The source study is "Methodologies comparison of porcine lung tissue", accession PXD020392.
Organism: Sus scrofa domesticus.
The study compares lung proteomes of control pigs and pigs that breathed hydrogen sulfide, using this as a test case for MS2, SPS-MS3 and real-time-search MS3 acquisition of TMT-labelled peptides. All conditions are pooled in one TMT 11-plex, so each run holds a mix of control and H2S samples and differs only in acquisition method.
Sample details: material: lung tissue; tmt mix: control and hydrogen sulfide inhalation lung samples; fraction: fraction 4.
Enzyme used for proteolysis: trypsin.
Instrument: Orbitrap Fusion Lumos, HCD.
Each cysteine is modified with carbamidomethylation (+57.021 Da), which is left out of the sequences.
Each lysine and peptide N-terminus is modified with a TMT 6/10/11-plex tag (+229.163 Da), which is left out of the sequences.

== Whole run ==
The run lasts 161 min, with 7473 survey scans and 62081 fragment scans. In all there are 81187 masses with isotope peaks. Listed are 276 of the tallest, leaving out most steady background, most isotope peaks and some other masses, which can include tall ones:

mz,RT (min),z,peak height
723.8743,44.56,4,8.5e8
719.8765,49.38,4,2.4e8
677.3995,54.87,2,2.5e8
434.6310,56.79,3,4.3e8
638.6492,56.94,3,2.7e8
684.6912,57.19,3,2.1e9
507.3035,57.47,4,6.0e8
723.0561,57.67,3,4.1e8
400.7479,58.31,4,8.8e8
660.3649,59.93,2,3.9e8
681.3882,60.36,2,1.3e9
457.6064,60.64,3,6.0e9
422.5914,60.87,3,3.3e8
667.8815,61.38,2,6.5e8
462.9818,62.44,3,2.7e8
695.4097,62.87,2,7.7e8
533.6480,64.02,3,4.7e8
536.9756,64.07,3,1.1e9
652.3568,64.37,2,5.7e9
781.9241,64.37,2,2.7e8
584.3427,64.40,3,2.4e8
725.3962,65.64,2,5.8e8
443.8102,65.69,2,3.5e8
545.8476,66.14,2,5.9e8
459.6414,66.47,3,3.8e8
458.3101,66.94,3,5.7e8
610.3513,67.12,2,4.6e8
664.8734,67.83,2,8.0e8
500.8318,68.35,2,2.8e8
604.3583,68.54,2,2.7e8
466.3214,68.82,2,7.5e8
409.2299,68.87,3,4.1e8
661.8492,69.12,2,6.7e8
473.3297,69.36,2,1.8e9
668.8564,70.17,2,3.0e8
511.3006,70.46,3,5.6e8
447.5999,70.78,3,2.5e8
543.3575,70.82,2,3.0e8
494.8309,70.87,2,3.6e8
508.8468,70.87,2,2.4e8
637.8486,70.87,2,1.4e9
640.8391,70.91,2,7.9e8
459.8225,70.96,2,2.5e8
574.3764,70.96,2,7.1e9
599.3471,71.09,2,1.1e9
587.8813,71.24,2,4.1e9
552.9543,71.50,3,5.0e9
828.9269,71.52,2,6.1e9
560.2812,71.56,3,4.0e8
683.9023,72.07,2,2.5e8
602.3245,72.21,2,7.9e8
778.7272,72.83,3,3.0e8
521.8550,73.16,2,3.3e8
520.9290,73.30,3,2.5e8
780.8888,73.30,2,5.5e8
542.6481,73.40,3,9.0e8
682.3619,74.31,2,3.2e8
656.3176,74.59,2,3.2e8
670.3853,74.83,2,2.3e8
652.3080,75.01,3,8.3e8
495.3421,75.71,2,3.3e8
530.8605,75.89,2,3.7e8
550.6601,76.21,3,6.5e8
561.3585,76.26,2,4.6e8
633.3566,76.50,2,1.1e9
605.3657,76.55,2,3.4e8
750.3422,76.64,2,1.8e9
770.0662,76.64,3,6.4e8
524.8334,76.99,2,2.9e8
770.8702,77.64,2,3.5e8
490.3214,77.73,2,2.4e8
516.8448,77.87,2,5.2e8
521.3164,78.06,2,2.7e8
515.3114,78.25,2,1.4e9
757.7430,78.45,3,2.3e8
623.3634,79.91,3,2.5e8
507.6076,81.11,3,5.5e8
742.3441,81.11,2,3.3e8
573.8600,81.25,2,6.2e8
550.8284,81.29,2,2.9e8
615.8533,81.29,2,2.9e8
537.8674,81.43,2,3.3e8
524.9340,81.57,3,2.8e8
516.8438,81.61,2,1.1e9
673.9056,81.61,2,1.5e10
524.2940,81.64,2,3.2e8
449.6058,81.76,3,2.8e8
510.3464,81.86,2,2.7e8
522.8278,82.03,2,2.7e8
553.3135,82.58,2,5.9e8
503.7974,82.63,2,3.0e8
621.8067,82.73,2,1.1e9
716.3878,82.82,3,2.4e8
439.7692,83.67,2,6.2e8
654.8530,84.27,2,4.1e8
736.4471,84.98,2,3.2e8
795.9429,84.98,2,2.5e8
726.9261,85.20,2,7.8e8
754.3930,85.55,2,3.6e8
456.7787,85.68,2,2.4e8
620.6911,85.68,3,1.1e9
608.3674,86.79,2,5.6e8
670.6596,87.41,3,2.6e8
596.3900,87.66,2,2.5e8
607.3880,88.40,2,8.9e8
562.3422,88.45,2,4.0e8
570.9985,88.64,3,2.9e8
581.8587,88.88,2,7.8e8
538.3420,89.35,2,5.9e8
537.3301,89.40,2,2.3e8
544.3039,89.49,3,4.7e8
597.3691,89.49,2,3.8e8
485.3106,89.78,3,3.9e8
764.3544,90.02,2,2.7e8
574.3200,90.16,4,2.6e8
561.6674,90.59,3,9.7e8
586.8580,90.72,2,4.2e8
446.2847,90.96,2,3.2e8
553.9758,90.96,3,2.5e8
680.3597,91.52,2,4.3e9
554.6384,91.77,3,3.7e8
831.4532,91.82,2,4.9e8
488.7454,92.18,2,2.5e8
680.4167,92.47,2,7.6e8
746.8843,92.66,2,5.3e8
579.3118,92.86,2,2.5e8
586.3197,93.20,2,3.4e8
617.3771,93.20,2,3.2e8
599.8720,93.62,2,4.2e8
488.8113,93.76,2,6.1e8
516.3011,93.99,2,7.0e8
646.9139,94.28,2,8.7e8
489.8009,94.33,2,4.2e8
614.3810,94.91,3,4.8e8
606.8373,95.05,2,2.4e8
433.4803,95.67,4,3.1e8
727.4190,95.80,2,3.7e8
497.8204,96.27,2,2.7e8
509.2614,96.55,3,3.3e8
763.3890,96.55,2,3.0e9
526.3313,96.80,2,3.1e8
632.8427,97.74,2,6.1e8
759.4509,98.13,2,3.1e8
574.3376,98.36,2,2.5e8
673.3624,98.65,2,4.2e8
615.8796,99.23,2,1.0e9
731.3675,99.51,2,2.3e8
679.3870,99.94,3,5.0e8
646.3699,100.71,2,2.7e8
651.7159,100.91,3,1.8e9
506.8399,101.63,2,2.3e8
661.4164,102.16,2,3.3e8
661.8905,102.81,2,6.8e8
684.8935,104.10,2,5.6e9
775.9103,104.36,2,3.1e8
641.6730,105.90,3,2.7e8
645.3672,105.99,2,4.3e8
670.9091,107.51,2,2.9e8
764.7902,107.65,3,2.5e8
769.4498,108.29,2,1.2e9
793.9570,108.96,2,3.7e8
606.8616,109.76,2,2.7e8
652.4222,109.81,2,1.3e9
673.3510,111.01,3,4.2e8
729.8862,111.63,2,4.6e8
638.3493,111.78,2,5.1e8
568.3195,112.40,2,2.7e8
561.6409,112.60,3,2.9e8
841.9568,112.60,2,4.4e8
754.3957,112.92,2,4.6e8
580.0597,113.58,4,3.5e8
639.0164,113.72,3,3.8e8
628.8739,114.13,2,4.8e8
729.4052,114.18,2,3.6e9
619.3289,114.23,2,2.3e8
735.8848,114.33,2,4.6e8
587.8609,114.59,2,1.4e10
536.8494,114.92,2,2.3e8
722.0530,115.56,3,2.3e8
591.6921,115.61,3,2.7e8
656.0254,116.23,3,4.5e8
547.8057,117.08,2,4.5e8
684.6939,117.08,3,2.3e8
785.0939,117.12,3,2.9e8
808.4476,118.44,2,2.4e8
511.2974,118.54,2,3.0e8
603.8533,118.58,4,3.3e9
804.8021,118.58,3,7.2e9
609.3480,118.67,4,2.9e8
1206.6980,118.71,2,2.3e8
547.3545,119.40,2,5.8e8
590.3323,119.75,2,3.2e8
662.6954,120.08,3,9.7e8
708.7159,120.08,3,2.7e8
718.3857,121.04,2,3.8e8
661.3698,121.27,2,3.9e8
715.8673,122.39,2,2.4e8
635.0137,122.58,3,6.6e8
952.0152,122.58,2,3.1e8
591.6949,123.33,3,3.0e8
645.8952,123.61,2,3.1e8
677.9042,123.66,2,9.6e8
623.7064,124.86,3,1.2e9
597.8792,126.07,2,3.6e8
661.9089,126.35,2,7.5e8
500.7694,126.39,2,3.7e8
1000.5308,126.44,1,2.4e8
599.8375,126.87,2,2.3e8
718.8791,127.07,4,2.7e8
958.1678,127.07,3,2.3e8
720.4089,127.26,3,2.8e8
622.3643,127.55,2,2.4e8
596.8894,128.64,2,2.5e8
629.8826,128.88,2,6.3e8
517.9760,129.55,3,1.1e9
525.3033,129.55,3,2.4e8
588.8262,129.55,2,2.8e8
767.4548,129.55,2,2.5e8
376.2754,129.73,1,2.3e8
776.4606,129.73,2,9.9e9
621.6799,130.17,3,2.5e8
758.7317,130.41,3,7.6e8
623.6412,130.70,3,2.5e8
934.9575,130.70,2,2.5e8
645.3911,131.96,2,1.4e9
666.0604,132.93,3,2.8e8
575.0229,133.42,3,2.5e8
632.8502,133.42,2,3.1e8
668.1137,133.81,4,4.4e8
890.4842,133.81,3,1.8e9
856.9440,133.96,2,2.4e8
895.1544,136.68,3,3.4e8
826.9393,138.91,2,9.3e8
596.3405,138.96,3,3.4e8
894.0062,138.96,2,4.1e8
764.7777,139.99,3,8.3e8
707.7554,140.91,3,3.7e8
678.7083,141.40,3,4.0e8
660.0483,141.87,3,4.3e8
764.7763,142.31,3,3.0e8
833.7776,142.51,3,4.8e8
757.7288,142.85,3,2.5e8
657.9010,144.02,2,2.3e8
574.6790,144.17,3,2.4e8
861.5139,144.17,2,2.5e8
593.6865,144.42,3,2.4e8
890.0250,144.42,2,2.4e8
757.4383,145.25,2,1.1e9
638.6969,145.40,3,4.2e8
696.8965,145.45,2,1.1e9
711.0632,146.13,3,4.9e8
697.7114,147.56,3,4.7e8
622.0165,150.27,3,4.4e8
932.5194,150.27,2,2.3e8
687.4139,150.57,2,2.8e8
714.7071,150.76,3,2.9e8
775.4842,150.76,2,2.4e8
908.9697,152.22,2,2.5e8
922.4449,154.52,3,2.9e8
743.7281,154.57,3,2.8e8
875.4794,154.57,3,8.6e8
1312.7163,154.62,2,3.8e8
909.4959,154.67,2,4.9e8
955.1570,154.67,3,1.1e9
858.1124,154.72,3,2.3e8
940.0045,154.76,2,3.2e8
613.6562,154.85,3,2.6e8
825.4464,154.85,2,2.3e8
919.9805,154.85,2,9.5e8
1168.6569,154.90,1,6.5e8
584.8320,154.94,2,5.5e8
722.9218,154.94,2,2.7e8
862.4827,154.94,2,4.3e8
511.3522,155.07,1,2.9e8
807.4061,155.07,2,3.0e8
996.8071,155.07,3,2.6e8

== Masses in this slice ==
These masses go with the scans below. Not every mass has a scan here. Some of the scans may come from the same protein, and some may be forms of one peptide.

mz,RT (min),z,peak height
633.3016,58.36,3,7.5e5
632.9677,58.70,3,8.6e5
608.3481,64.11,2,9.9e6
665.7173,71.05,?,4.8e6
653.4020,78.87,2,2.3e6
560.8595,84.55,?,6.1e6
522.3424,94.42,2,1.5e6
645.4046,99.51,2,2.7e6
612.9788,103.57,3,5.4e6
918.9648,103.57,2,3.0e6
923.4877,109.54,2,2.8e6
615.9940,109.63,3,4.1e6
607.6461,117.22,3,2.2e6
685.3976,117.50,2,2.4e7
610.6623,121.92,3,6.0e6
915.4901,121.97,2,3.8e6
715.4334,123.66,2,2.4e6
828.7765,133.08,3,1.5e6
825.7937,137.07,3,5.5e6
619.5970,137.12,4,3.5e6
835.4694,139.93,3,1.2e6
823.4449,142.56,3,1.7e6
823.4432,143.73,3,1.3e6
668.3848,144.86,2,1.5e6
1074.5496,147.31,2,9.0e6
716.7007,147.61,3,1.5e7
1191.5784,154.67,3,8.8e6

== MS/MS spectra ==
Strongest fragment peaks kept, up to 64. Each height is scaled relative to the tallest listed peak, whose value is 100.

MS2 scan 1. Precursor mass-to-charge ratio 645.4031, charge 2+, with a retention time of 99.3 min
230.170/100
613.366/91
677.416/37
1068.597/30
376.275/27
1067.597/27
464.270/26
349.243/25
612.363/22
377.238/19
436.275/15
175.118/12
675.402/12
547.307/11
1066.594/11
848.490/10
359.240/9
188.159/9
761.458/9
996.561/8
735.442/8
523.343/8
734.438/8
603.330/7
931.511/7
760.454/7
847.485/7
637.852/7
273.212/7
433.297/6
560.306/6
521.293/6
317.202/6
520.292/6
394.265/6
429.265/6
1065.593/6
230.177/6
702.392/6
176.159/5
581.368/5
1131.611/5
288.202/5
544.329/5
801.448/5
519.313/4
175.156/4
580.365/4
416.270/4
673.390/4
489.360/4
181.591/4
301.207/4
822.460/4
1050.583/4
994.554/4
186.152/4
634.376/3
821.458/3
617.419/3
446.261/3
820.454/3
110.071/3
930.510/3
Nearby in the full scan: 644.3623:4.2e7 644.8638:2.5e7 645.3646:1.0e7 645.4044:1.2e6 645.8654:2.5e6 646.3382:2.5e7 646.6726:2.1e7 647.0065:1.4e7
Annotation:
ion	m/z
y1	376.275
y2	489.360
y3	617.419
b1	301.207
b2	429.265
b3	560.306
b4	673.390
b5	801.448
a1	273.212
tag ion	230.170
Candidate: AQMIQIK
ID confidence: fairly high, 90%
Also possible: none
From: Interferon induced protein with tetratricopeptide repeats 5 (A0A8D0N6F6)

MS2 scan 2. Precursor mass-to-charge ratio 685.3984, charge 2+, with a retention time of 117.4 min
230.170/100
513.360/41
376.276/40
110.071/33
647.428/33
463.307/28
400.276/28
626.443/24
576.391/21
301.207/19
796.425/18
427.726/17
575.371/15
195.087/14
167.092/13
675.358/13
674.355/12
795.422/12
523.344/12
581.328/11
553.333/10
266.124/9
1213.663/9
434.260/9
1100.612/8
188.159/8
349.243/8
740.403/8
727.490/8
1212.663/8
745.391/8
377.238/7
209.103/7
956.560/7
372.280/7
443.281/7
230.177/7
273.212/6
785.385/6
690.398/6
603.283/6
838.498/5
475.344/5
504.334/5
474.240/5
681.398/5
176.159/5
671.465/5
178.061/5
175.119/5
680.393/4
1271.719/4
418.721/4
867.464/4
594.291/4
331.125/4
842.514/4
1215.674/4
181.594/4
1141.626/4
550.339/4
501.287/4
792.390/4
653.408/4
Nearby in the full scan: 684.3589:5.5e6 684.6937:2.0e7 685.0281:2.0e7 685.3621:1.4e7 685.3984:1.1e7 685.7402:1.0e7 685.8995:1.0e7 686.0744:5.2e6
Annotation:
ion	m/z
y1	376.276
y2	504.334
y3	575.371
y4	690.398
b1	377.238
b2	434.260
b3	581.328
b4	680.393
b5	795.422
a1	349.243
a3	553.333
tag ion	230.170
Candidate: FGFVDAQK
ID confidence: high, 99%
Also possible: none
From: Pre-mRNA-processing-splicing factor 8 (PRPF8, A0A4X1U8G2)
Further peaks fit a co-eluting peptide: AVLITGGDSGIGHALSK [z=3] - b2 400.276, y2 463.307, b3 513.360, y3 576.391, b4 626.443, y4 647.428, b5 727.490, b8 956.560, b10 1100.612

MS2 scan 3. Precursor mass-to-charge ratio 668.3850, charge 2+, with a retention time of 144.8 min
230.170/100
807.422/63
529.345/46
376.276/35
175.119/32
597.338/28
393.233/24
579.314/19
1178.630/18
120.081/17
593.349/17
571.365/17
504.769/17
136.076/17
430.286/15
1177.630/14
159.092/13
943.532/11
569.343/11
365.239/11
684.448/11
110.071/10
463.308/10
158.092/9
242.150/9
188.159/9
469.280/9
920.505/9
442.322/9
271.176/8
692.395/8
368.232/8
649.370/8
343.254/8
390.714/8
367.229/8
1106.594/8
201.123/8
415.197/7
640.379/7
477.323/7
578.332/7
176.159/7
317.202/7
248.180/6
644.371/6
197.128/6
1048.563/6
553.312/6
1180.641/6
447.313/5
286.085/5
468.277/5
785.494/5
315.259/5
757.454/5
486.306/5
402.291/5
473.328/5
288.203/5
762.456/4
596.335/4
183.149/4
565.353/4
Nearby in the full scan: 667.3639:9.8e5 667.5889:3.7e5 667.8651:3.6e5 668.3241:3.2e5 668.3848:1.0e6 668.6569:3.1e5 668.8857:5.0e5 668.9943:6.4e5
Annotation:
ion	m/z
y1	175.119
y2	288.203
y4	529.345
y5	644.371
y6	757.454
y7	943.532
b1	393.233
b2	579.314
b3	692.395
b4	807.422
b5	920.505
b6	1048.563
y1-NH3	158.092
y2-NH3	271.176
a1	365.239
internal-WID	415.197
Imm-Y	136.076
Imm-W	159.092
tag ion	230.170
Candidate: YWIDIQLR
ID confidence: high, 99%
Also possible: none
From: Pre-mRNA-processing-splicing factor 8 (PRPF8, A0A4X1U8G2)
Further peaks fit a co-eluting peptide: IVELTSQLQLADSK [z=3] - y1 376.276, b2 442.322, y2 463.308, b3 571.365, y3 578.332, y4 649.370, b4 684.448, y5 762.456, b5 785.494

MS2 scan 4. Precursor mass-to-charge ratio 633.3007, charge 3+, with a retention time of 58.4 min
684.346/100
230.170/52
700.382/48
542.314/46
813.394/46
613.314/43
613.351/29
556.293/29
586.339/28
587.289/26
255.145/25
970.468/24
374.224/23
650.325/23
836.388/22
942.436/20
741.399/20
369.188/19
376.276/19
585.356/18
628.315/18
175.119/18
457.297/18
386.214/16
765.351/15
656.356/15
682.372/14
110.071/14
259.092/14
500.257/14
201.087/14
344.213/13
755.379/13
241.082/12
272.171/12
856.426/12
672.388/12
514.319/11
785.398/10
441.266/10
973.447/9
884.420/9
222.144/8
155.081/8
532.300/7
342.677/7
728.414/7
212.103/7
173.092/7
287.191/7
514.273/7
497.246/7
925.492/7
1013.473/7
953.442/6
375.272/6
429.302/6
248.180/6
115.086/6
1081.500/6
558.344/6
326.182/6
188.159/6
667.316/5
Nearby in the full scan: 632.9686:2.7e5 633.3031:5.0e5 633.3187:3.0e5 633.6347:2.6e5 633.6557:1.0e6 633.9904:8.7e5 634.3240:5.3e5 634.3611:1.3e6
Annotation:
ion	m/z
y1	175.119
y4	386.214
y6	500.257
y7	587.289
y8(2+)	342.677
y9	755.379
y10	884.420
b1	287.191
b3	441.266
b4	556.293
b5	613.314
b6	684.346
b7	813.394
b8	942.436
b9	1013.473
y4-NH3	369.188
y8-NH3	667.316
a6	656.356
a7	785.398
internal-GGP	212.103
tag ion	230.170
Candidate: GPGDGAEEAEAPSGGPGGR with an M+1 precursor
ID confidence: high, 99%
Also possible: none
From: Cell cycle exit and neuronal differentiation protein 1 (CEND1, Q29026)

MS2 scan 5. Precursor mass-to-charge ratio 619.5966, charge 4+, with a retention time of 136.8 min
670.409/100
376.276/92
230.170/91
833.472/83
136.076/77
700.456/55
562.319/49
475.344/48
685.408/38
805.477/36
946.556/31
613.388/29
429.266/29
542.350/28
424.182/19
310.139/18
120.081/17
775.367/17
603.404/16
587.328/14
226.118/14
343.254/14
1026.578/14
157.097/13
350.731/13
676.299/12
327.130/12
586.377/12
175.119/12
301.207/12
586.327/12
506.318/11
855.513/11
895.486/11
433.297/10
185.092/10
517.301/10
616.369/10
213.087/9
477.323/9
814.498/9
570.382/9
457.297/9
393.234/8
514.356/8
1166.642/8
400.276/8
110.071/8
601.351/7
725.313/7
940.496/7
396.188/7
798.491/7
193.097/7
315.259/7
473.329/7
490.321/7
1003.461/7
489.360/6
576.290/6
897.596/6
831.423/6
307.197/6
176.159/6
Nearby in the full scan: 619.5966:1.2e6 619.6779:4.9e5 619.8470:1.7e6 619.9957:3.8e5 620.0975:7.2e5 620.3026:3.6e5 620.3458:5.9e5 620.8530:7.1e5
Annotation:
ion	m/z
y1	376.276
y2	475.344
y3	603.404
y4	700.456
y4(2+)	350.731
y5	814.498
y7	1026.578
y8(2+)	562.319
b1	301.207
b2	429.266
b3	542.350
b4	613.388
b5	670.409
b6	833.472
b7	946.556
b9	1166.642
y3-NH3	586.377
a3	514.356
a6	805.477
internal-GV	157.097
internal-SP	185.092
internal-PD	213.087
internal-PQ	226.118
internal-PPD	310.139
internal-PDN	327.130
internal-PPDN	424.182
Imm-Y	136.076
tag ion	230.170
Candidate: AQIAGYLYGVSPPDNPQVK
ID confidence: high, 99%
Also possible: none
From: Pre-mRNA-processing-splicing factor 8 (PRPF8, A0A4X1U8G2)

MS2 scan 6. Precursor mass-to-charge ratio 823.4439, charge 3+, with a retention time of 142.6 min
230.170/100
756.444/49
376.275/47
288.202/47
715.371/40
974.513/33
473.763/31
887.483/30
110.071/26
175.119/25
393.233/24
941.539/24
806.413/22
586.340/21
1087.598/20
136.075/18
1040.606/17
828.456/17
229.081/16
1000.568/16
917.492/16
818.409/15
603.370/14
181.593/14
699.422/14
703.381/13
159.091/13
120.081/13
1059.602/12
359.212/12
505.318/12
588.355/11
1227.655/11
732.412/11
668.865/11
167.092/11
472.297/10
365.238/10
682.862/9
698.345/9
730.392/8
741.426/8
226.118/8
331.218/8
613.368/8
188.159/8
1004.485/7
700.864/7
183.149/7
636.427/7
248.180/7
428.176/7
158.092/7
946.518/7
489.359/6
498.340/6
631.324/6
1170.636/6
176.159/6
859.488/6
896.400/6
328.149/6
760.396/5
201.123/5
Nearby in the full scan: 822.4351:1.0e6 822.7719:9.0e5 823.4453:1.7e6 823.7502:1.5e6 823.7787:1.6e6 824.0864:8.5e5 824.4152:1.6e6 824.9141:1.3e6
Annotation:
ion	m/z
y1	175.119
y2	288.202
y6	715.371
y7	828.456
y8	941.539
y9	1040.606
b1	359.212
b2	472.297
b4	586.340
b5	699.422
b6	756.444
b7	887.483
b8	1000.568
b9	1087.598
y1-NH3	158.092
y6-NH3	698.345
b10-CH4SO	1170.636
b11-CH4SO	1227.655
a1	331.218
a7	859.488
a9	1059.602
internal-PQSD	428.176
Imm-H	110.071
tag ion	230.170
Candidate: ELGGLGMLSM(ox)GHVLIPQSDLR
ID confidence: high, 99%
Also possible: none
From: Pre-mRNA-processing-splicing factor 8 (PRPF8, A0A4X1U8G2)

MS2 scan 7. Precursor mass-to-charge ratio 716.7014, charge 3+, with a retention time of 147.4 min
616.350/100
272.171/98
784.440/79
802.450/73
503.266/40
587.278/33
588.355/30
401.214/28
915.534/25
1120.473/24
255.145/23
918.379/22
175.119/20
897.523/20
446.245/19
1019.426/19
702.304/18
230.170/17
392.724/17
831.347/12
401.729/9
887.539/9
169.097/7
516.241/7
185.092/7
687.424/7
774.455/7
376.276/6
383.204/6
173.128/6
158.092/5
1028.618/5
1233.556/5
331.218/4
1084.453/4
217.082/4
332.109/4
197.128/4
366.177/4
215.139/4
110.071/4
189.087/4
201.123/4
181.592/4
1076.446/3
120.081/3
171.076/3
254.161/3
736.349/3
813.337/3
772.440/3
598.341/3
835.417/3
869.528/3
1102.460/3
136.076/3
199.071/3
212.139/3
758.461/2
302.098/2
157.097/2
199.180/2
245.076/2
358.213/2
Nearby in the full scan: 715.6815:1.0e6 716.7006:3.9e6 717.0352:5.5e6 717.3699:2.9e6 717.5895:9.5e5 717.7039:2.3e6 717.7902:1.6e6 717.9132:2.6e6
Annotation:
ion	m/z
y1	175.119
y2	272.171
y3	401.214
y4	516.241
y5	587.278
y6	702.304
y7	831.347
y8	918.379
y9	1019.426
y10	1120.473
y11	1233.556
b1	331.218
b2	446.245
b3	503.266
b4	616.350
b6	802.450
b7	915.534
b8	1028.618
y1-NH3	158.092
y2-H2O	254.161
y2-NH3	255.145
y3-H2O	383.204
y7-H2O	813.337
y10-H2O	1102.460
b4-H2O	598.341
b6-H2O	784.440
b7-H2O	897.523
a4	588.355
a6	774.455
a7	887.539
internal-TS-H2O	171.076
internal-SL-CO	173.128
internal-TS	189.087
internal-LT-H2O	197.128
internal-SE-H2O	199.071
internal-SL	201.123
internal-LT	215.139
internal-SE	217.082
internal-ED	245.076
internal-DAD	302.098
internal-SED	332.109
tag ion	230.170
Candidate: TDGLVSLLTTSEDADEPR
ID confidence: high, 99%
Also possible: none
From: Galactokinase (GALK1, A0A5G2QDU1)

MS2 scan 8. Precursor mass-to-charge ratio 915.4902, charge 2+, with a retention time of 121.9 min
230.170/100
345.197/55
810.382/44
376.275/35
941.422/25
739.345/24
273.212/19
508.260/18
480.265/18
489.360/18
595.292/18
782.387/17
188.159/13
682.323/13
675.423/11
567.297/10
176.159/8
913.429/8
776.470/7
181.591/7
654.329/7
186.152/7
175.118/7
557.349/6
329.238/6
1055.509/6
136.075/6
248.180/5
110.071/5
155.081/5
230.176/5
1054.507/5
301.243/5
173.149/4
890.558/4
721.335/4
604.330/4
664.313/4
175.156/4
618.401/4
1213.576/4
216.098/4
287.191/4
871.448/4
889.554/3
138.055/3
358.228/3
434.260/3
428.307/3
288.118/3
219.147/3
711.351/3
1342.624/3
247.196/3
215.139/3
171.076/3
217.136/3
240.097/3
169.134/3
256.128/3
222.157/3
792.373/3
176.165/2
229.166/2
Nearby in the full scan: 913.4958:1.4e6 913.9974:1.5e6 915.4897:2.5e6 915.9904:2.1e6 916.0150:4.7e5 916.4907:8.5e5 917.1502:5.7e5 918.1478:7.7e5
Annotation:
ion	m/z
y1	376.275
y2	489.360
y3	618.401
y4	675.423
y5	776.470
y6	889.554
b1	345.197
b2	508.260
b3	595.292
b4	682.323
b5	739.345
b6	810.382
b7	941.422
b8	1054.507
b4-H2O	664.313
b5-H2O	721.335
b6-H2O	792.373
a2	480.265
a3	567.297
a4	654.329
a5	711.351
a6	782.387
a7	913.429
internal-LT	215.139
internal-SGA	216.098
internal-TGE	288.118
Imm-Y	136.075
tag ion	230.170
b8+i	1055.509
Candidate: DYSSGAMLTGELK
ID confidence: high, 99%
Also possible: none
From: Tryptophan--tRNA ligase, cytoplasmic (A0A8D0URJ8)

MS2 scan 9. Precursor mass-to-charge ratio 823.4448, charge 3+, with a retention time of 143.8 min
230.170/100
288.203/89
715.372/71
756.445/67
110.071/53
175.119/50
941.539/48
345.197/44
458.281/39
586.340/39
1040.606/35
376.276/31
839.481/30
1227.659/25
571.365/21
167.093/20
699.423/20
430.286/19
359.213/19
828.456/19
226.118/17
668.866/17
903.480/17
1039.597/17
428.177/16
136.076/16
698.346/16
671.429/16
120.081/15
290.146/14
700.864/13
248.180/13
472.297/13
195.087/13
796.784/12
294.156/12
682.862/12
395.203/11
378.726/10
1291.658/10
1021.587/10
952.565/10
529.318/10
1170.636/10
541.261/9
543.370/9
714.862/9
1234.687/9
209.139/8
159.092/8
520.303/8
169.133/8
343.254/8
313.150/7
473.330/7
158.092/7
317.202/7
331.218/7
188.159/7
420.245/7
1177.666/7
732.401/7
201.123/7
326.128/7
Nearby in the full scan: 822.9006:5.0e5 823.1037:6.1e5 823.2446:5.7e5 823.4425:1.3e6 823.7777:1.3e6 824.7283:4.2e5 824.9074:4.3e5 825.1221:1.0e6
Same precursor as scan 6. A modification may sit on another residue here, which would move the fragments between the two sites. Recurring here: that scan's b5, b6, y1, y2, y6, y7, y8 and y9.
Annotation:
ion	m/z
y1	175.119
y2	288.203
y6	715.372
y7	828.456
y8	941.539
y9	1040.606
y10	1177.666
y11	1234.687
b1	359.213
b2	472.297
b3	529.318
b4	586.340
b5	699.423
b6	756.445
b7	903.480
b11	1291.658
b12(2+)	714.862
y1-NH3	158.092
y6-NH3	698.346
b7-CH4SO	839.481
b8-CH4SO	952.565
b9-CH4SO	1039.597
b10-CH4SO	1170.636
b11-CH4SO	1227.659
a1	331.218
a5	671.429
internal-GH-CO	167.093
internal-GH	195.087
internal-LS	201.123
internal-PQ	226.118
internal-GHV	294.156
internal-PQS	313.150
internal-MGH	326.128
internal-PQSD	428.177
internal-PQSDL	541.261
Imm-H	110.071
tag ion	230.170
Candidate: ELGGLGM(ox)LSMGHVLIPQSDLR
ID confidence: fairly high, 95%
Also possible: none
From: Pre-mRNA-processing-splicing factor 8 (PRPF8, A0A4X1U8G2)

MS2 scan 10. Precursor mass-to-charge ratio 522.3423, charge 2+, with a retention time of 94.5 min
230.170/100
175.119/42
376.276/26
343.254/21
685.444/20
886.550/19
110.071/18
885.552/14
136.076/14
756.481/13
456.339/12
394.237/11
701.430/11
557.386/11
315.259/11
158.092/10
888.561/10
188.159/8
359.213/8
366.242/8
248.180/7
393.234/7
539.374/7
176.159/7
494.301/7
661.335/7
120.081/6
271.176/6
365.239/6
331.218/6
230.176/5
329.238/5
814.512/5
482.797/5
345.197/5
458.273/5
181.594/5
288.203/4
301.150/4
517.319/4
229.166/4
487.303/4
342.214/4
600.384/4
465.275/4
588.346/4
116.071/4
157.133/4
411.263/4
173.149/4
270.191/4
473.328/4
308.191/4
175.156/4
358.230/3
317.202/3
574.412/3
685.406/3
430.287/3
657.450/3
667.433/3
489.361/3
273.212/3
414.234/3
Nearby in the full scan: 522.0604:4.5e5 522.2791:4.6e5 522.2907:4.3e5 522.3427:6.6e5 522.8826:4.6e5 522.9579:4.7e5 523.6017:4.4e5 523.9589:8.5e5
Annotation:
ion	m/z
y1	175.119
y2	288.203
y4	487.303
y5	588.346
y6	701.430
b1	343.254
b2	456.339
b3	557.386
b4	685.444
b5	756.481
y1-NH3	158.092
y2-H2O	270.191
y2-NH3	271.176
y3-NH3	342.214
b3-H2O	539.374
b4-H2O	667.433
a1	315.259
a4	657.450
internal-TQA	301.150
internal-ITQA	414.234
tag ion	230.170
Candidate: LITQALR
ID confidence: fairly high, 85%
Also possible: anything else, very low, 15%
From: Sorting nexin 15 (SNX15, A0A8D1MEU7)

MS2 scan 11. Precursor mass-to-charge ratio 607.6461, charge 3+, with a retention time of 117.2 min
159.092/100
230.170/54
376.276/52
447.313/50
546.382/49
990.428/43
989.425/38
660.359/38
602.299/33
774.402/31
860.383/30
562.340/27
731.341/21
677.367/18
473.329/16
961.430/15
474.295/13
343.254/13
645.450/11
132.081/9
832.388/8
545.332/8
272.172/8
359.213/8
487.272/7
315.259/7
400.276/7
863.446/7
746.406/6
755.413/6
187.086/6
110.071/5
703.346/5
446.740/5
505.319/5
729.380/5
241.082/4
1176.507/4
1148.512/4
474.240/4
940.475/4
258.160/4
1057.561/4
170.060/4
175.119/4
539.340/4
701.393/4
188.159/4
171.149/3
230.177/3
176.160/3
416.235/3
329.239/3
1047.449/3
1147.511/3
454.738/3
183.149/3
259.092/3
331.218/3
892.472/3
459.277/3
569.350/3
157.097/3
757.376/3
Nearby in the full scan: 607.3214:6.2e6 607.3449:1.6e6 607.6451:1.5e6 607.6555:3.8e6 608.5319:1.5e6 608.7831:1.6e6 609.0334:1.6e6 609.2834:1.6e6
Annotation:
ion	m/z
y1	376.276
y2	505.319
y3	562.340
y4	677.367
y5	863.446
b1	343.254
b2	474.295
b3	545.332
b4	660.359
b5	774.402
b5-NH3	757.376
b7-H2O	940.475
a1	315.259
a5	746.406
Imm-W	159.092
tag ion	230.170
Candidate: IMADNPSWDGEK
ID confidence: high, 99%
Also possible: none
From: Pre-mRNA-processing-splicing factor 8 (PRPF8, A0A4X1U8G2)
Further peaks fit a co-eluting peptide: EGADEEEWVVAK [z=3] - b2 416.235, y2 447.313, b3 487.272, y3 546.382, b4 602.299, y4 645.450, b5 731.341, b6 860.383, b7 989.425

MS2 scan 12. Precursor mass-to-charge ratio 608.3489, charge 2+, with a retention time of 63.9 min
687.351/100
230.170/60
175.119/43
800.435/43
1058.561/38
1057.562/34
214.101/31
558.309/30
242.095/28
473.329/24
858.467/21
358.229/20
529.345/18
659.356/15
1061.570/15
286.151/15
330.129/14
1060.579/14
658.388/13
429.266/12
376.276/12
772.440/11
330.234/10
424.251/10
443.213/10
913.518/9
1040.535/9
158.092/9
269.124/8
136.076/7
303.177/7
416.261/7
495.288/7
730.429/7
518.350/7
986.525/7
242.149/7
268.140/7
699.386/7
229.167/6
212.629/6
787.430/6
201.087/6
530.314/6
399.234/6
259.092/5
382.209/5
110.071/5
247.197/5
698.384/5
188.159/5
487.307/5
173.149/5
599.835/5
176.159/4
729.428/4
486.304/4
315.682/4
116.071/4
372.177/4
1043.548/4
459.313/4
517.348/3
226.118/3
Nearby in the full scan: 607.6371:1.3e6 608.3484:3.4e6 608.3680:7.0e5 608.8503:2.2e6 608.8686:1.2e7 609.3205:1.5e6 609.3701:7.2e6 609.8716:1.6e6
Annotation:
ion	m/z
y1	175.119
y2	303.177
y3	416.261
y4	529.345
y5	658.388
y6	787.430
y7	858.467
b1	358.229
b2	429.266
b3	558.309
b4	687.351
b5	800.435
b6	913.518
y1-NH3	158.092
y2-NH3	286.151
y3-NH3	399.234
a1	330.234
a3	530.314
a4	659.356
a5	772.440
precursor-NH3(2+)	599.835
internal-AE	201.087
internal-IQ	242.149
internal-EE	259.092
internal-AEE	330.129
internal-EEI	372.177
internal-AEEI	443.213
tag ion	230.170
Candidate: QAEEIIQR
ID confidence: high, 99%
Also possible: none
From: Interferon induced protein with tetratricopeptide repeats 5 (A0A8D0N6F6)

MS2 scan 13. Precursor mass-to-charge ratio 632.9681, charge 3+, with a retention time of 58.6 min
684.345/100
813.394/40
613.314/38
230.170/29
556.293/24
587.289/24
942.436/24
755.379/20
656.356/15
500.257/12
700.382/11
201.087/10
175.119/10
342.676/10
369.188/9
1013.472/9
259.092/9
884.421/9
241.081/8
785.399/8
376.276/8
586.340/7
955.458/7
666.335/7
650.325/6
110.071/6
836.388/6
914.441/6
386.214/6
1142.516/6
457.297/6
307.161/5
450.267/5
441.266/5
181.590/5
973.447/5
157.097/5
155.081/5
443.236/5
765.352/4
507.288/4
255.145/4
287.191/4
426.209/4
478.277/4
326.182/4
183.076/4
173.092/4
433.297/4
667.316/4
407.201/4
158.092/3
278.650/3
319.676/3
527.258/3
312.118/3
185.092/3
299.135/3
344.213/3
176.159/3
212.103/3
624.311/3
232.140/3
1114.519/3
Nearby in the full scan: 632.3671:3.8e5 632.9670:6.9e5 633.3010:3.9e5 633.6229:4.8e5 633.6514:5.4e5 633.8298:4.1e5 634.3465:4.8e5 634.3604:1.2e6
Annotation:
ion	m/z
y1	175.119
y2	232.140
y4	386.214
y5	443.236
y6	500.257
y7	587.289
y8(2+)	342.676
y9	755.379
y10	884.421
y11	955.458
b1	287.191
b3	441.266
b4	556.293
b5	613.314
b6	684.345
b7	813.394
b8	942.436
b9	1013.472
b10	1142.516
y1-NH3	158.092
y4-NH3	369.188
y5-NH3	426.209
y8-NH3	667.316
b6-H2O	666.335
a6	656.356
a7	785.399
a8	914.441
a10	1114.519
internal-PG	155.081
internal-PS-CO	157.097
internal-AE-CO	173.092
internal-AE-H2O	183.076
internal-PS	185.092
internal-AE	201.087
internal-GGP	212.103
internal-EE-H2O	241.081
internal-EE	259.092
internal-PSGG	299.135
tag ion	230.170
Candidate: GPGDGAEEAEAPSGGPGGR
ID confidence: high, 99%
Also possible: none
From: Cell cycle exit and neuronal differentiation protein 1 (CEND1, Q29026)

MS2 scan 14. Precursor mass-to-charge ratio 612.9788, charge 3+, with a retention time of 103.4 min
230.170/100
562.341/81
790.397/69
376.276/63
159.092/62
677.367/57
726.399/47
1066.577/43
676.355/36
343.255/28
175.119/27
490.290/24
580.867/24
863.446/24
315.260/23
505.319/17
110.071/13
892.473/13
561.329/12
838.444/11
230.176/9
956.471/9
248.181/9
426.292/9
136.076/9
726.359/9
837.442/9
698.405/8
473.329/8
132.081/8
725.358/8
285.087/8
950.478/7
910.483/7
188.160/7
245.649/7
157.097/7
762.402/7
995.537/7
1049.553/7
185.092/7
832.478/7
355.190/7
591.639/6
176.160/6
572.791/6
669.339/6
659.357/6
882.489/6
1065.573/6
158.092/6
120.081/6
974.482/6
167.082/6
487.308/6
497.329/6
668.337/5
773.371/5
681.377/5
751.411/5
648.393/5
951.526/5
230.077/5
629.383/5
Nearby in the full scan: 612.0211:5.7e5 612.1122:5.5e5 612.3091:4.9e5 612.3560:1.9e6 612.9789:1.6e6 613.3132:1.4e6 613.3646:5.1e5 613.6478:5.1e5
Against scan 11, the neutral mass is about 16.00 Da heavier. Shared peaks include that scan's b1, y1, y2, y3, y4 and y5. Shifted by that mass: that scan's b2 to 490.290, b3 to 561.329, b4 to 676.355, b5 to 790.397.
Annotation:
ion	m/z
y1	376.276
y2	505.319
y3	562.341
y4	677.367
y5	863.446
y6	950.478
b1	343.255
b2	490.290
b3	561.329
b4	676.355
b5	790.397
b7	974.482
y2-H2O	487.308
y4-H2O	659.357
b2-CH4SO	426.292
b3-CH4SO	497.329
b5-CH4SO	726.399
b5-NH3	773.371
b7-CH4SO	910.483
b7-H2O	956.471
a1	315.260
a5	762.402
internal-PS-CO	157.097
internal-PS-H2O	167.082
internal-PS	185.092
internal-DN	230.077
Imm-W	159.092
tag ion	230.170
Candidate: IM(ox)ADNPSWDGEK
ID confidence: high, 99%
Also possible: none
From: Pre-mRNA-processing-splicing factor 8 (PRPF8, A0A4X1U8G2)

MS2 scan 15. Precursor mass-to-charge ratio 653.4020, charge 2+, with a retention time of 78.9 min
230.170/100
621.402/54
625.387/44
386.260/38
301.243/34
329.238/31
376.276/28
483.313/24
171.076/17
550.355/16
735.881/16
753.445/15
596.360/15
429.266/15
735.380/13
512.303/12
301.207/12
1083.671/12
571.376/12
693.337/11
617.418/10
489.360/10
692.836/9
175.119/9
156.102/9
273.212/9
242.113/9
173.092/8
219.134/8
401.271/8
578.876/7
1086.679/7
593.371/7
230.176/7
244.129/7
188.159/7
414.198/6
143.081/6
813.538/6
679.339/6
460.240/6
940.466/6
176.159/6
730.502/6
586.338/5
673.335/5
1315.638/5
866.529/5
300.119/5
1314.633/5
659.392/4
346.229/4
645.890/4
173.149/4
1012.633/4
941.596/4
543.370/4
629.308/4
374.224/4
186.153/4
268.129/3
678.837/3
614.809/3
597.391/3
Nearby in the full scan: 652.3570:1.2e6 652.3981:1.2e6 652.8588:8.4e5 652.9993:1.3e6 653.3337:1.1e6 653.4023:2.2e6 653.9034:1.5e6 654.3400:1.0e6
Against scan 1, the neutral mass is about 16.00 Da heavier. The peaks in common include that scan's b1, b2, y1, y2 and y3.
Annotation:
ion	m/z
y1	376.276
y2	489.360
y3	617.418
y4	730.502
b1	301.207
b2	429.266
y5-CH4SO	813.538
y6-CH4SO	941.596
b3-CH4SO	512.303
b4-CH4SO	625.387
b5-CH4SO	753.445
b6-CH4SO	866.529
a1	273.212
a2	401.271
precursor-CH4SO(2+)	621.402
tag ion	230.170
Candidate: AQM(ox)IQIK
ID confidence: fairly high, 90%
Also possible: none
From: Interferon induced protein with tetratricopeptide repeats 5 (A0A8D0N6F6)

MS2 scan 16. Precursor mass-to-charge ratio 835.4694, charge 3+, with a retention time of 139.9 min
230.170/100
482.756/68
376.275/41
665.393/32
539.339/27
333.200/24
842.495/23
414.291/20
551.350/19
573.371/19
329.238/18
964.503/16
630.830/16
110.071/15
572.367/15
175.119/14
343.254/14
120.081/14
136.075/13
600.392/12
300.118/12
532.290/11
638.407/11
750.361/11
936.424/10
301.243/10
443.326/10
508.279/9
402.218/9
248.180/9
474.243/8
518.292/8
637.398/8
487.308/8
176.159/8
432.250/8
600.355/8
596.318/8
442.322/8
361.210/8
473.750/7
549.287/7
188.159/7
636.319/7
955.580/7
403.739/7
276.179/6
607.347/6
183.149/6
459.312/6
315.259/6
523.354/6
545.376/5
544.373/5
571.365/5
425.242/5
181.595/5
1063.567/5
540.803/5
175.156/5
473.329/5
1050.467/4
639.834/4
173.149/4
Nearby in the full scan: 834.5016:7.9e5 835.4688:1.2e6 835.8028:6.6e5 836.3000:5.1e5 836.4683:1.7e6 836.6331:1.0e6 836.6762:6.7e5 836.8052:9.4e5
Annotation:
ion	m/z
y1	376.275
y2	539.339
y3	638.407
y5	842.495
y6	955.580
b1	343.254
b2	414.291
b3	551.350
b3(2+)	276.179
b4	665.393
b4(2+)	333.200
b6(2+)	425.242
b7	964.503
b7(2+)	482.756
b8	1063.567
b8(2+)	532.290
b9(2+)	596.318
b10(2+)	639.834
b7-H2O(2+)	473.750
b7-NH3(2+)	474.243
b10-H2O(2+)	630.830
a1	315.259
a3	523.354
a4	637.398
internal-PSD	300.118
Imm-H	110.071
Imm-F	120.081
Imm-Y	136.075
tag ion	230.170
Candidate: LAHNPSDVQSLSALGFVYK
ID confidence: high, 99%
Also possible: none
From: Interferon induced protein with tetratricopeptide repeats 5 (A0A8D0N6F6)

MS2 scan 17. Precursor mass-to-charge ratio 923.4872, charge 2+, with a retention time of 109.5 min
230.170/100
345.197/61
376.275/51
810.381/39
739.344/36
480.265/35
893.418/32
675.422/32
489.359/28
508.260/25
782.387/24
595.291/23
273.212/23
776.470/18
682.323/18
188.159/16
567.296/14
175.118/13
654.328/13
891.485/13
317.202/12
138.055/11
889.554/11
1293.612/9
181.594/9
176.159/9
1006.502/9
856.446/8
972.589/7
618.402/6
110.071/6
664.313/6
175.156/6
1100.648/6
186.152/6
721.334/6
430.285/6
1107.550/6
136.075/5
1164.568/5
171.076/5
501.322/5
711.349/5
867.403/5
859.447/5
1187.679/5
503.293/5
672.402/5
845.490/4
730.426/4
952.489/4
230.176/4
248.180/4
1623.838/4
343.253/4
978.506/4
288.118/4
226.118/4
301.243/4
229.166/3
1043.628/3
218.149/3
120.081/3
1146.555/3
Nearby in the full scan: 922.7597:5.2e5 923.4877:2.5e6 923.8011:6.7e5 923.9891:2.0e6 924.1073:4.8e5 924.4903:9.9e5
Compared with scan 8, the neutral mass is about 15.99 Da heavier. Recurring here: that scan's b5, b6, y1, y2, y3, y4, y5 and y6.
Annotation:
ion	m/z
y1	376.275
y2	489.359
y3	618.402
y4	675.422
y5	776.470
y6	889.554
b1	345.197
b2	508.260
b3	595.291
b4	682.323
b5	739.344
b6	810.381
y7-CH4SO	972.589
y8-CH4SO	1043.628
y9-CH4SO	1100.648
y10-CH4SO	1187.679
b4-H2O	664.313
b5-H2O	721.334
b7-CH4SO	893.418
b8-CH4SO	1006.502
b9-CH4SO	1107.550
b10-CH4SO	1164.568
b11-CH4SO	1293.612
a1	317.202
a2	480.265
a3	567.296
a4	654.328
a5	711.349
a6	782.387
precursor-CH4SO(2+)	891.485
internal-TGE	288.118
Imm-Y	136.075
tag ion	230.170
Candidate: DYSSGAM(ox)LTGELK
ID confidence: high, 99%
Also possible: none
From: Tryptophan--tRNA ligase, cytoplasmic (A0A8D0URJ8)

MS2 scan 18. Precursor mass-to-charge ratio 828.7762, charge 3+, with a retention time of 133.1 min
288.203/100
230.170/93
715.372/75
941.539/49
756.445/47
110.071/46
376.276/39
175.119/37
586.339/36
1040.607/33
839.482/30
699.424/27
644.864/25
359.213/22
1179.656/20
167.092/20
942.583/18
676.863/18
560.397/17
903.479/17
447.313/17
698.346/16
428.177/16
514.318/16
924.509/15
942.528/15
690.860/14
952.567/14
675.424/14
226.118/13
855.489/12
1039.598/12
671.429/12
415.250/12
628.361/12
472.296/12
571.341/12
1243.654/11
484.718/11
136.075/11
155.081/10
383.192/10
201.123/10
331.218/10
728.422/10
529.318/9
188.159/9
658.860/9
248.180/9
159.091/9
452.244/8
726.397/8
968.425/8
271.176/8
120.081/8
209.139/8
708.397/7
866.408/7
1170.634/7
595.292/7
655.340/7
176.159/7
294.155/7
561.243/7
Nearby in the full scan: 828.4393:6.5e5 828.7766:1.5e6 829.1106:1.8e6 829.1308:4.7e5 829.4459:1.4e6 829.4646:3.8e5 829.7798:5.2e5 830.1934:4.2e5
Relative to scan 9, the neutral mass is about 15.99 Da heavier. The peaks in common include scan 9's b5, b6, b7, y1, y2, y6, y8 and y9.
Annotation:
ion	m/z
y1	175.119
y2	288.203
y6	715.372
y8	941.539
y9	1040.607
b1	359.213
b2	472.296
b3	529.318
b4	586.339
b5	699.424
b6	756.445
b7	903.479
y2-NH3	271.176
y6-NH3	698.346
y8-NH3	924.509
b7-CH4SO	839.482
b8-CH4SO	952.567
b9-CH4SO	1039.598
b11-CH4SO	1243.654
a1	331.218
a5	671.429
internal-LS	201.123
internal-PQ	226.118
internal-GHV	294.155
internal-PQSD	428.177
Imm-H	110.071
tag ion	230.170
Candidate: ELGGLGM(ox)LSM(ox)GHVLIPQSDLR
ID confidence: high, 99%
Also possible: none
From: Pre-mRNA-processing-splicing factor 8 (PRPF8, A0A4X1U8G2)

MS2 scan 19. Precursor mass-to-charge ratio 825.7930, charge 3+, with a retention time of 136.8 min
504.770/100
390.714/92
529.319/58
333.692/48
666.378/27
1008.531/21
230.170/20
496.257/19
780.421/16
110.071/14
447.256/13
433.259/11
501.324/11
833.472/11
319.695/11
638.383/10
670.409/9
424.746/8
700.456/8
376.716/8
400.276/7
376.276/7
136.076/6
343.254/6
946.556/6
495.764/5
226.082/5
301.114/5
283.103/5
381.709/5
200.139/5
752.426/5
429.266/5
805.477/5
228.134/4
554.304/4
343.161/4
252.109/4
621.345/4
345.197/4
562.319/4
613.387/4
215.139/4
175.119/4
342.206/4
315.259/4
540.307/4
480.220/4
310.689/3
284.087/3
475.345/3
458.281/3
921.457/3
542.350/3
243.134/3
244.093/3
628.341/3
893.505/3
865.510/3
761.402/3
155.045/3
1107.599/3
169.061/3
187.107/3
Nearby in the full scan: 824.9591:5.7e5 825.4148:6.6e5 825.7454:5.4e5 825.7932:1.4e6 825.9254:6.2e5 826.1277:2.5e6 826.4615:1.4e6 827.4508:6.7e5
The same neutral mass as scan 5, in a different charge state and at about the same time. Recurring here: scan 5's b4, b5, b6, b7, y1, y2, y4 and y8(2+).
Annotation:
ion	m/z
y1	376.276
y2	475.345
y4	700.456
y8(2+)	562.319
b2	429.266
b3	542.350
b4	613.387
b5	670.409
b6	833.472
b7	946.556
a6	805.477
Imm-Y	136.076
tag ion	230.170
Candidate: AQIAGYLYGVSPPDNPQVK
ID confidence: fairly high, 90%
Also possible: none
From: Pre-mRNA-processing-splicing factor 8 (PRPF8, A0A4X1U8G2)

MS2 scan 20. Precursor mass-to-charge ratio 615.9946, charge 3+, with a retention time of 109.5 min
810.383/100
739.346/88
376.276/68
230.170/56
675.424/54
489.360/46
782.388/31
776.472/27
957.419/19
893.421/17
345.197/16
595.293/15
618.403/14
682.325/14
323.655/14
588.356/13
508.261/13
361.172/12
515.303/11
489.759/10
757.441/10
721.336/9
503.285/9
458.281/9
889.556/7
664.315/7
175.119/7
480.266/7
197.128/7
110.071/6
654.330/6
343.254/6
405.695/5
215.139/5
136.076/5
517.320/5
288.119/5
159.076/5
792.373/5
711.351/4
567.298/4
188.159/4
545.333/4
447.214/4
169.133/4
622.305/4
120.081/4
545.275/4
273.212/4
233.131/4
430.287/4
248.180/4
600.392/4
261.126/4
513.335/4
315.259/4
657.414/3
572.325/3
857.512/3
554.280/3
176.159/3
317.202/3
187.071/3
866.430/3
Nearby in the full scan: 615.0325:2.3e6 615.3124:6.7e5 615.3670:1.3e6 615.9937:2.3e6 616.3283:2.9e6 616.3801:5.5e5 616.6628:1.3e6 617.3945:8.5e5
Same neutral mass as scan 17, at another charge and at about the same time. The peaks in common include that scan's b5, b6, y1, y2, y3, y4, y5 and y6.
Annotation:
ion	m/z
y1	376.276
y2	489.360
y3	618.403
y4	675.424
y5	776.472
y6	889.556
b1	345.197
b2	508.261
b3	595.293
b4	682.325
b5	739.346
b6	810.383
b7	957.419
y3-H2O	600.392
y4-H2O	657.414
b4-H2O	664.315
b5-H2O	721.336
b6-H2O	792.373
b7-CH4SO	893.421
a1	317.202
a2	480.266
a3	567.298
a4	654.330
a5	711.351
a6	782.388
internal-TG	159.076
internal-GE	187.071
internal-LT-H2O	197.128
internal-LT	215.139
internal-M(ox)L-CO	233.131
internal-M(ox)L	261.126
internal-TGE	288.119
Imm-Y	136.076
tag ion	230.170
Candidate: DYSSGAM(ox)LTGELK
ID confidence: high, 99%
Also possible: none
From: Tryptophan--tRNA ligase, cytoplasmic (A0A8D0URJ8)

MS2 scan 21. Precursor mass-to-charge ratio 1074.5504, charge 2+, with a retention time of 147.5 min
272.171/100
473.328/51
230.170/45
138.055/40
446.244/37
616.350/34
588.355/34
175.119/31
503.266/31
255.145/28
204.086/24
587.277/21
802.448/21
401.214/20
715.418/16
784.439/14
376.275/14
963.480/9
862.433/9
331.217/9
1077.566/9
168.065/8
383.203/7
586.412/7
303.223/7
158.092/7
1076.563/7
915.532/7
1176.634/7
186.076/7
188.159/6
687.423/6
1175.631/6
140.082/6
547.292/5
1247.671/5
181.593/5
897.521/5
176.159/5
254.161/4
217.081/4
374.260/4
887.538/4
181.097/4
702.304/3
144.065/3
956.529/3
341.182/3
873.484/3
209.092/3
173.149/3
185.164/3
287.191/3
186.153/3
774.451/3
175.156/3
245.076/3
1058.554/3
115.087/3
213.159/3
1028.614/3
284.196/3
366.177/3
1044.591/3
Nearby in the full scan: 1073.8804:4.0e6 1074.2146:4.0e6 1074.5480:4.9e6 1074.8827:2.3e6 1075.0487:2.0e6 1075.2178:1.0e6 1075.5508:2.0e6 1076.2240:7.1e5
Same neutral mass as scan 7, at another charge and at about the same time. Recurring here: scan 7's b6, b7, b8, y1, y2, y3, y5 and y6.
Annotation:
ion	m/z
y1	175.119
y2	272.171
y3	401.214
y5	587.277
y6	702.304
b1	331.217
b2	446.244
b3	503.266
b4	616.350
b5	715.418
b6	802.448
b7	915.532
b8	1028.614
y1-NH3	158.092
y2-H2O	254.161
y2-NH3	255.145
y3-H2O	383.203
b6-H2O	784.439
b7-H2O	897.521
a1	303.223
a4	588.355
a5	687.423
a6	774.451
a7	887.538
internal-LV-CO	185.164
internal-LV	213.159
internal-SE	217.081
internal-ED	245.076
tag ion	230.170
Candidate: TDGLVSLLTTSEDADEPR
ID confidence: high, 99%
Also possible: none
From: Galactokinase (GALK1, A0A5G2QDU1)

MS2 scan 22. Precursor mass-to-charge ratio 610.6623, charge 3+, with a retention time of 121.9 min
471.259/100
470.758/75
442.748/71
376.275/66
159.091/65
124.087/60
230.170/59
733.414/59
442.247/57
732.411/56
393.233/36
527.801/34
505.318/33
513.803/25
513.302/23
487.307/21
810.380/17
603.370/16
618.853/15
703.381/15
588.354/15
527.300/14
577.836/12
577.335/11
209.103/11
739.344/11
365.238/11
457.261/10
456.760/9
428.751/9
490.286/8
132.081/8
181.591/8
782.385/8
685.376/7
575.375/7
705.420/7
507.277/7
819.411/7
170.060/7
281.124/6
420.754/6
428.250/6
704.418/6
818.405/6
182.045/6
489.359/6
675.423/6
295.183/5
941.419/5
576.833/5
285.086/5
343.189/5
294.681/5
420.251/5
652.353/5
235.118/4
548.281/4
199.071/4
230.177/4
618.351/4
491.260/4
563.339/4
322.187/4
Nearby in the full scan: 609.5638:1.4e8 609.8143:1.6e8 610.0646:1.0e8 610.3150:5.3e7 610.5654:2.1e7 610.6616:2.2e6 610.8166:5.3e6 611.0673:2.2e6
The same neutral mass as scan 8, in a different charge state and at about the same time. Recurring here: that scan's b5, b6, b7, y1, y2 and y4.
Annotation:
ion	m/z
y1	376.275
y2	489.359
y4	675.423
y10(2+)	618.351
b5	739.344
b6	810.380
b7	941.419
a6	782.385
tag ion	230.170
Candidate: DYSSGAMLTGELK
ID confidence: fairly high, 85%
Also possible: anything else, very low, 15%
From: Tryptophan--tRNA ligase, cytoplasmic (A0A8D0URJ8)

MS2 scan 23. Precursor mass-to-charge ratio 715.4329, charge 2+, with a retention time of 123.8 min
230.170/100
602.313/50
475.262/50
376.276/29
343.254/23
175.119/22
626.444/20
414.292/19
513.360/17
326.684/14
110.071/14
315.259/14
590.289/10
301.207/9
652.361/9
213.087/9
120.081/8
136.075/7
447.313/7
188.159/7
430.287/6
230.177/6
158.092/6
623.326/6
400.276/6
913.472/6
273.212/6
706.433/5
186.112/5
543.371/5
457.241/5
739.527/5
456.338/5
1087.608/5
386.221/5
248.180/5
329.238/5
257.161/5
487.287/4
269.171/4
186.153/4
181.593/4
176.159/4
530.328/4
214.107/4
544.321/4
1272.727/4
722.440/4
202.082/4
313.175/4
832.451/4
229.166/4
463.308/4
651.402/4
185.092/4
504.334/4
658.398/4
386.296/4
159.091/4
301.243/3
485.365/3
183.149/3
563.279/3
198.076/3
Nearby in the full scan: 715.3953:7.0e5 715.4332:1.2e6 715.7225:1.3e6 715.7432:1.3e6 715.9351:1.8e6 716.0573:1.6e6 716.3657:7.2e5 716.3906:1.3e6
Annotation:
ion	m/z
y1	175.119
y4	475.262
y5	590.289
y10	1087.608
b1	343.254
b2	414.292
b3	513.360
b4	626.444
b5	739.527
y1-NH3	158.092
y2-NH3	257.161
a1	315.259
a2	386.296
a3	485.365
precursor-H2O(2+)	706.433
tag ion	230.170
Candidate: LAVLITN(deam)SNVR
ID confidence: high, 99%
Also possible: none
From: Galactokinase (GALK1, A0A5G2QDU1)

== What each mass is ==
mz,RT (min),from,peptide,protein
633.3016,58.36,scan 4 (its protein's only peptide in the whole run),GPGDGAEEAEAPSGGPGGR with an M+1 precursor,CEND1 (rests on one peptide)
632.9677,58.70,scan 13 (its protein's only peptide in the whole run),GPGDGAEEAEAPSGGPGGR,CEND1 (rests on one peptide)
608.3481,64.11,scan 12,QAEEIIQR,Interferon induced protein with tetratricopeptide repeats 5 (A0A8D0N6F6)
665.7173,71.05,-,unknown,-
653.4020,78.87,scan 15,AQM(ox)IQIK,Interferon induced protein with tetratricopeptide repeats 5 (A0A8D0N6F6)
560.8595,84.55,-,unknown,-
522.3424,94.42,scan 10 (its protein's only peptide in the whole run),LITQALR,SNX15 (rests on one peptide)
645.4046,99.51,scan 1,AQMIQIK,Interferon induced protein with tetratricopeptide repeats 5 (A0A8D0N6F6)
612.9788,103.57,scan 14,IM(ox)ADNPSWDGEK,PRPF8
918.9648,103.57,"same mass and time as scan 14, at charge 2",IM(ox)ADNPSWDGEK,PRPF8
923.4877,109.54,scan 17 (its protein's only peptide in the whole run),DYSSGAM(ox)LTGELK,"Tryptophan--tRNA ligase, cytoplasmic (A0A8D0URJ8) (rests on one peptide)"
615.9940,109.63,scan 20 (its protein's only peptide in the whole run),DYSSGAM(ox)LTGELK,"Tryptophan--tRNA ligase, cytoplasmic (A0A8D0URJ8) (rests on one peptide)"
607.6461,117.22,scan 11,IMADNPSWDGEK,PRPF8
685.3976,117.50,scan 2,FGFVDAQK,PRPF8
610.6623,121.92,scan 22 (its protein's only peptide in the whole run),DYSSGAMLTGELK,"Tryptophan--tRNA ligase, cytoplasmic (A0A8D0URJ8) (rests on one peptide)"
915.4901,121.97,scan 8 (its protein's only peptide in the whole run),DYSSGAMLTGELK,"Tryptophan--tRNA ligase, cytoplasmic (A0A8D0URJ8) (rests on one peptide)"
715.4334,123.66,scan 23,LAVLITN(deam)SNVR,GALK1
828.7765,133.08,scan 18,ELGGLGM(ox)LSM(ox)GHVLIPQSDLR,PRPF8
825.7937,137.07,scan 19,AQIAGYLYGVSPPDNPQVK,PRPF8
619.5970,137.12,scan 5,AQIAGYLYGVSPPDNPQVK,PRPF8
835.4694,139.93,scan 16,LAHNPSDVQSLSALGFVYK,Interferon induced protein with tetratricopeptide repeats 5 (A0A8D0N6F6)
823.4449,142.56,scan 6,ELGGLGMLSM(ox)GHVLIPQSDLR,PRPF8
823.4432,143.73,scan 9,ELGGLGM(ox)LSMGHVLIPQSDLR,PRPF8
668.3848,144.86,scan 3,YWIDIQLR,PRPF8
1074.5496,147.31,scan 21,TDGLVSLLTTSEDADEPR,GALK1
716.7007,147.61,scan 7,TDGLVSLLTTSEDADEPR,GALK1
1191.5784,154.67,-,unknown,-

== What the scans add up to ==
- Scans 1, 12, 15 and 16: 3 peptides of Interferon induced protein with tetratricopeptide repeats 5 (A0A8D0N6F6). These scans cover residues 83-90, 302-308 and 435-453 of its 489 residues.
- Scans 2, 3, 5, 6, 9, 11, 14, 18 and 19: 5 peptides of Pre-mRNA-processing-splicing factor 8 (PRPF8, A0A4X1U8G2). These scans cover residues 51-58, 1321-1341, 1660-1667, 2122-2140 and 2199-2210 of its 2335 residues.
- Scans 7, 21 and 23: 2 peptides of Galactokinase (GALK1, A0A5G2QDU1). These scans cover residues 69-86 and 260-270 of its 414 residues.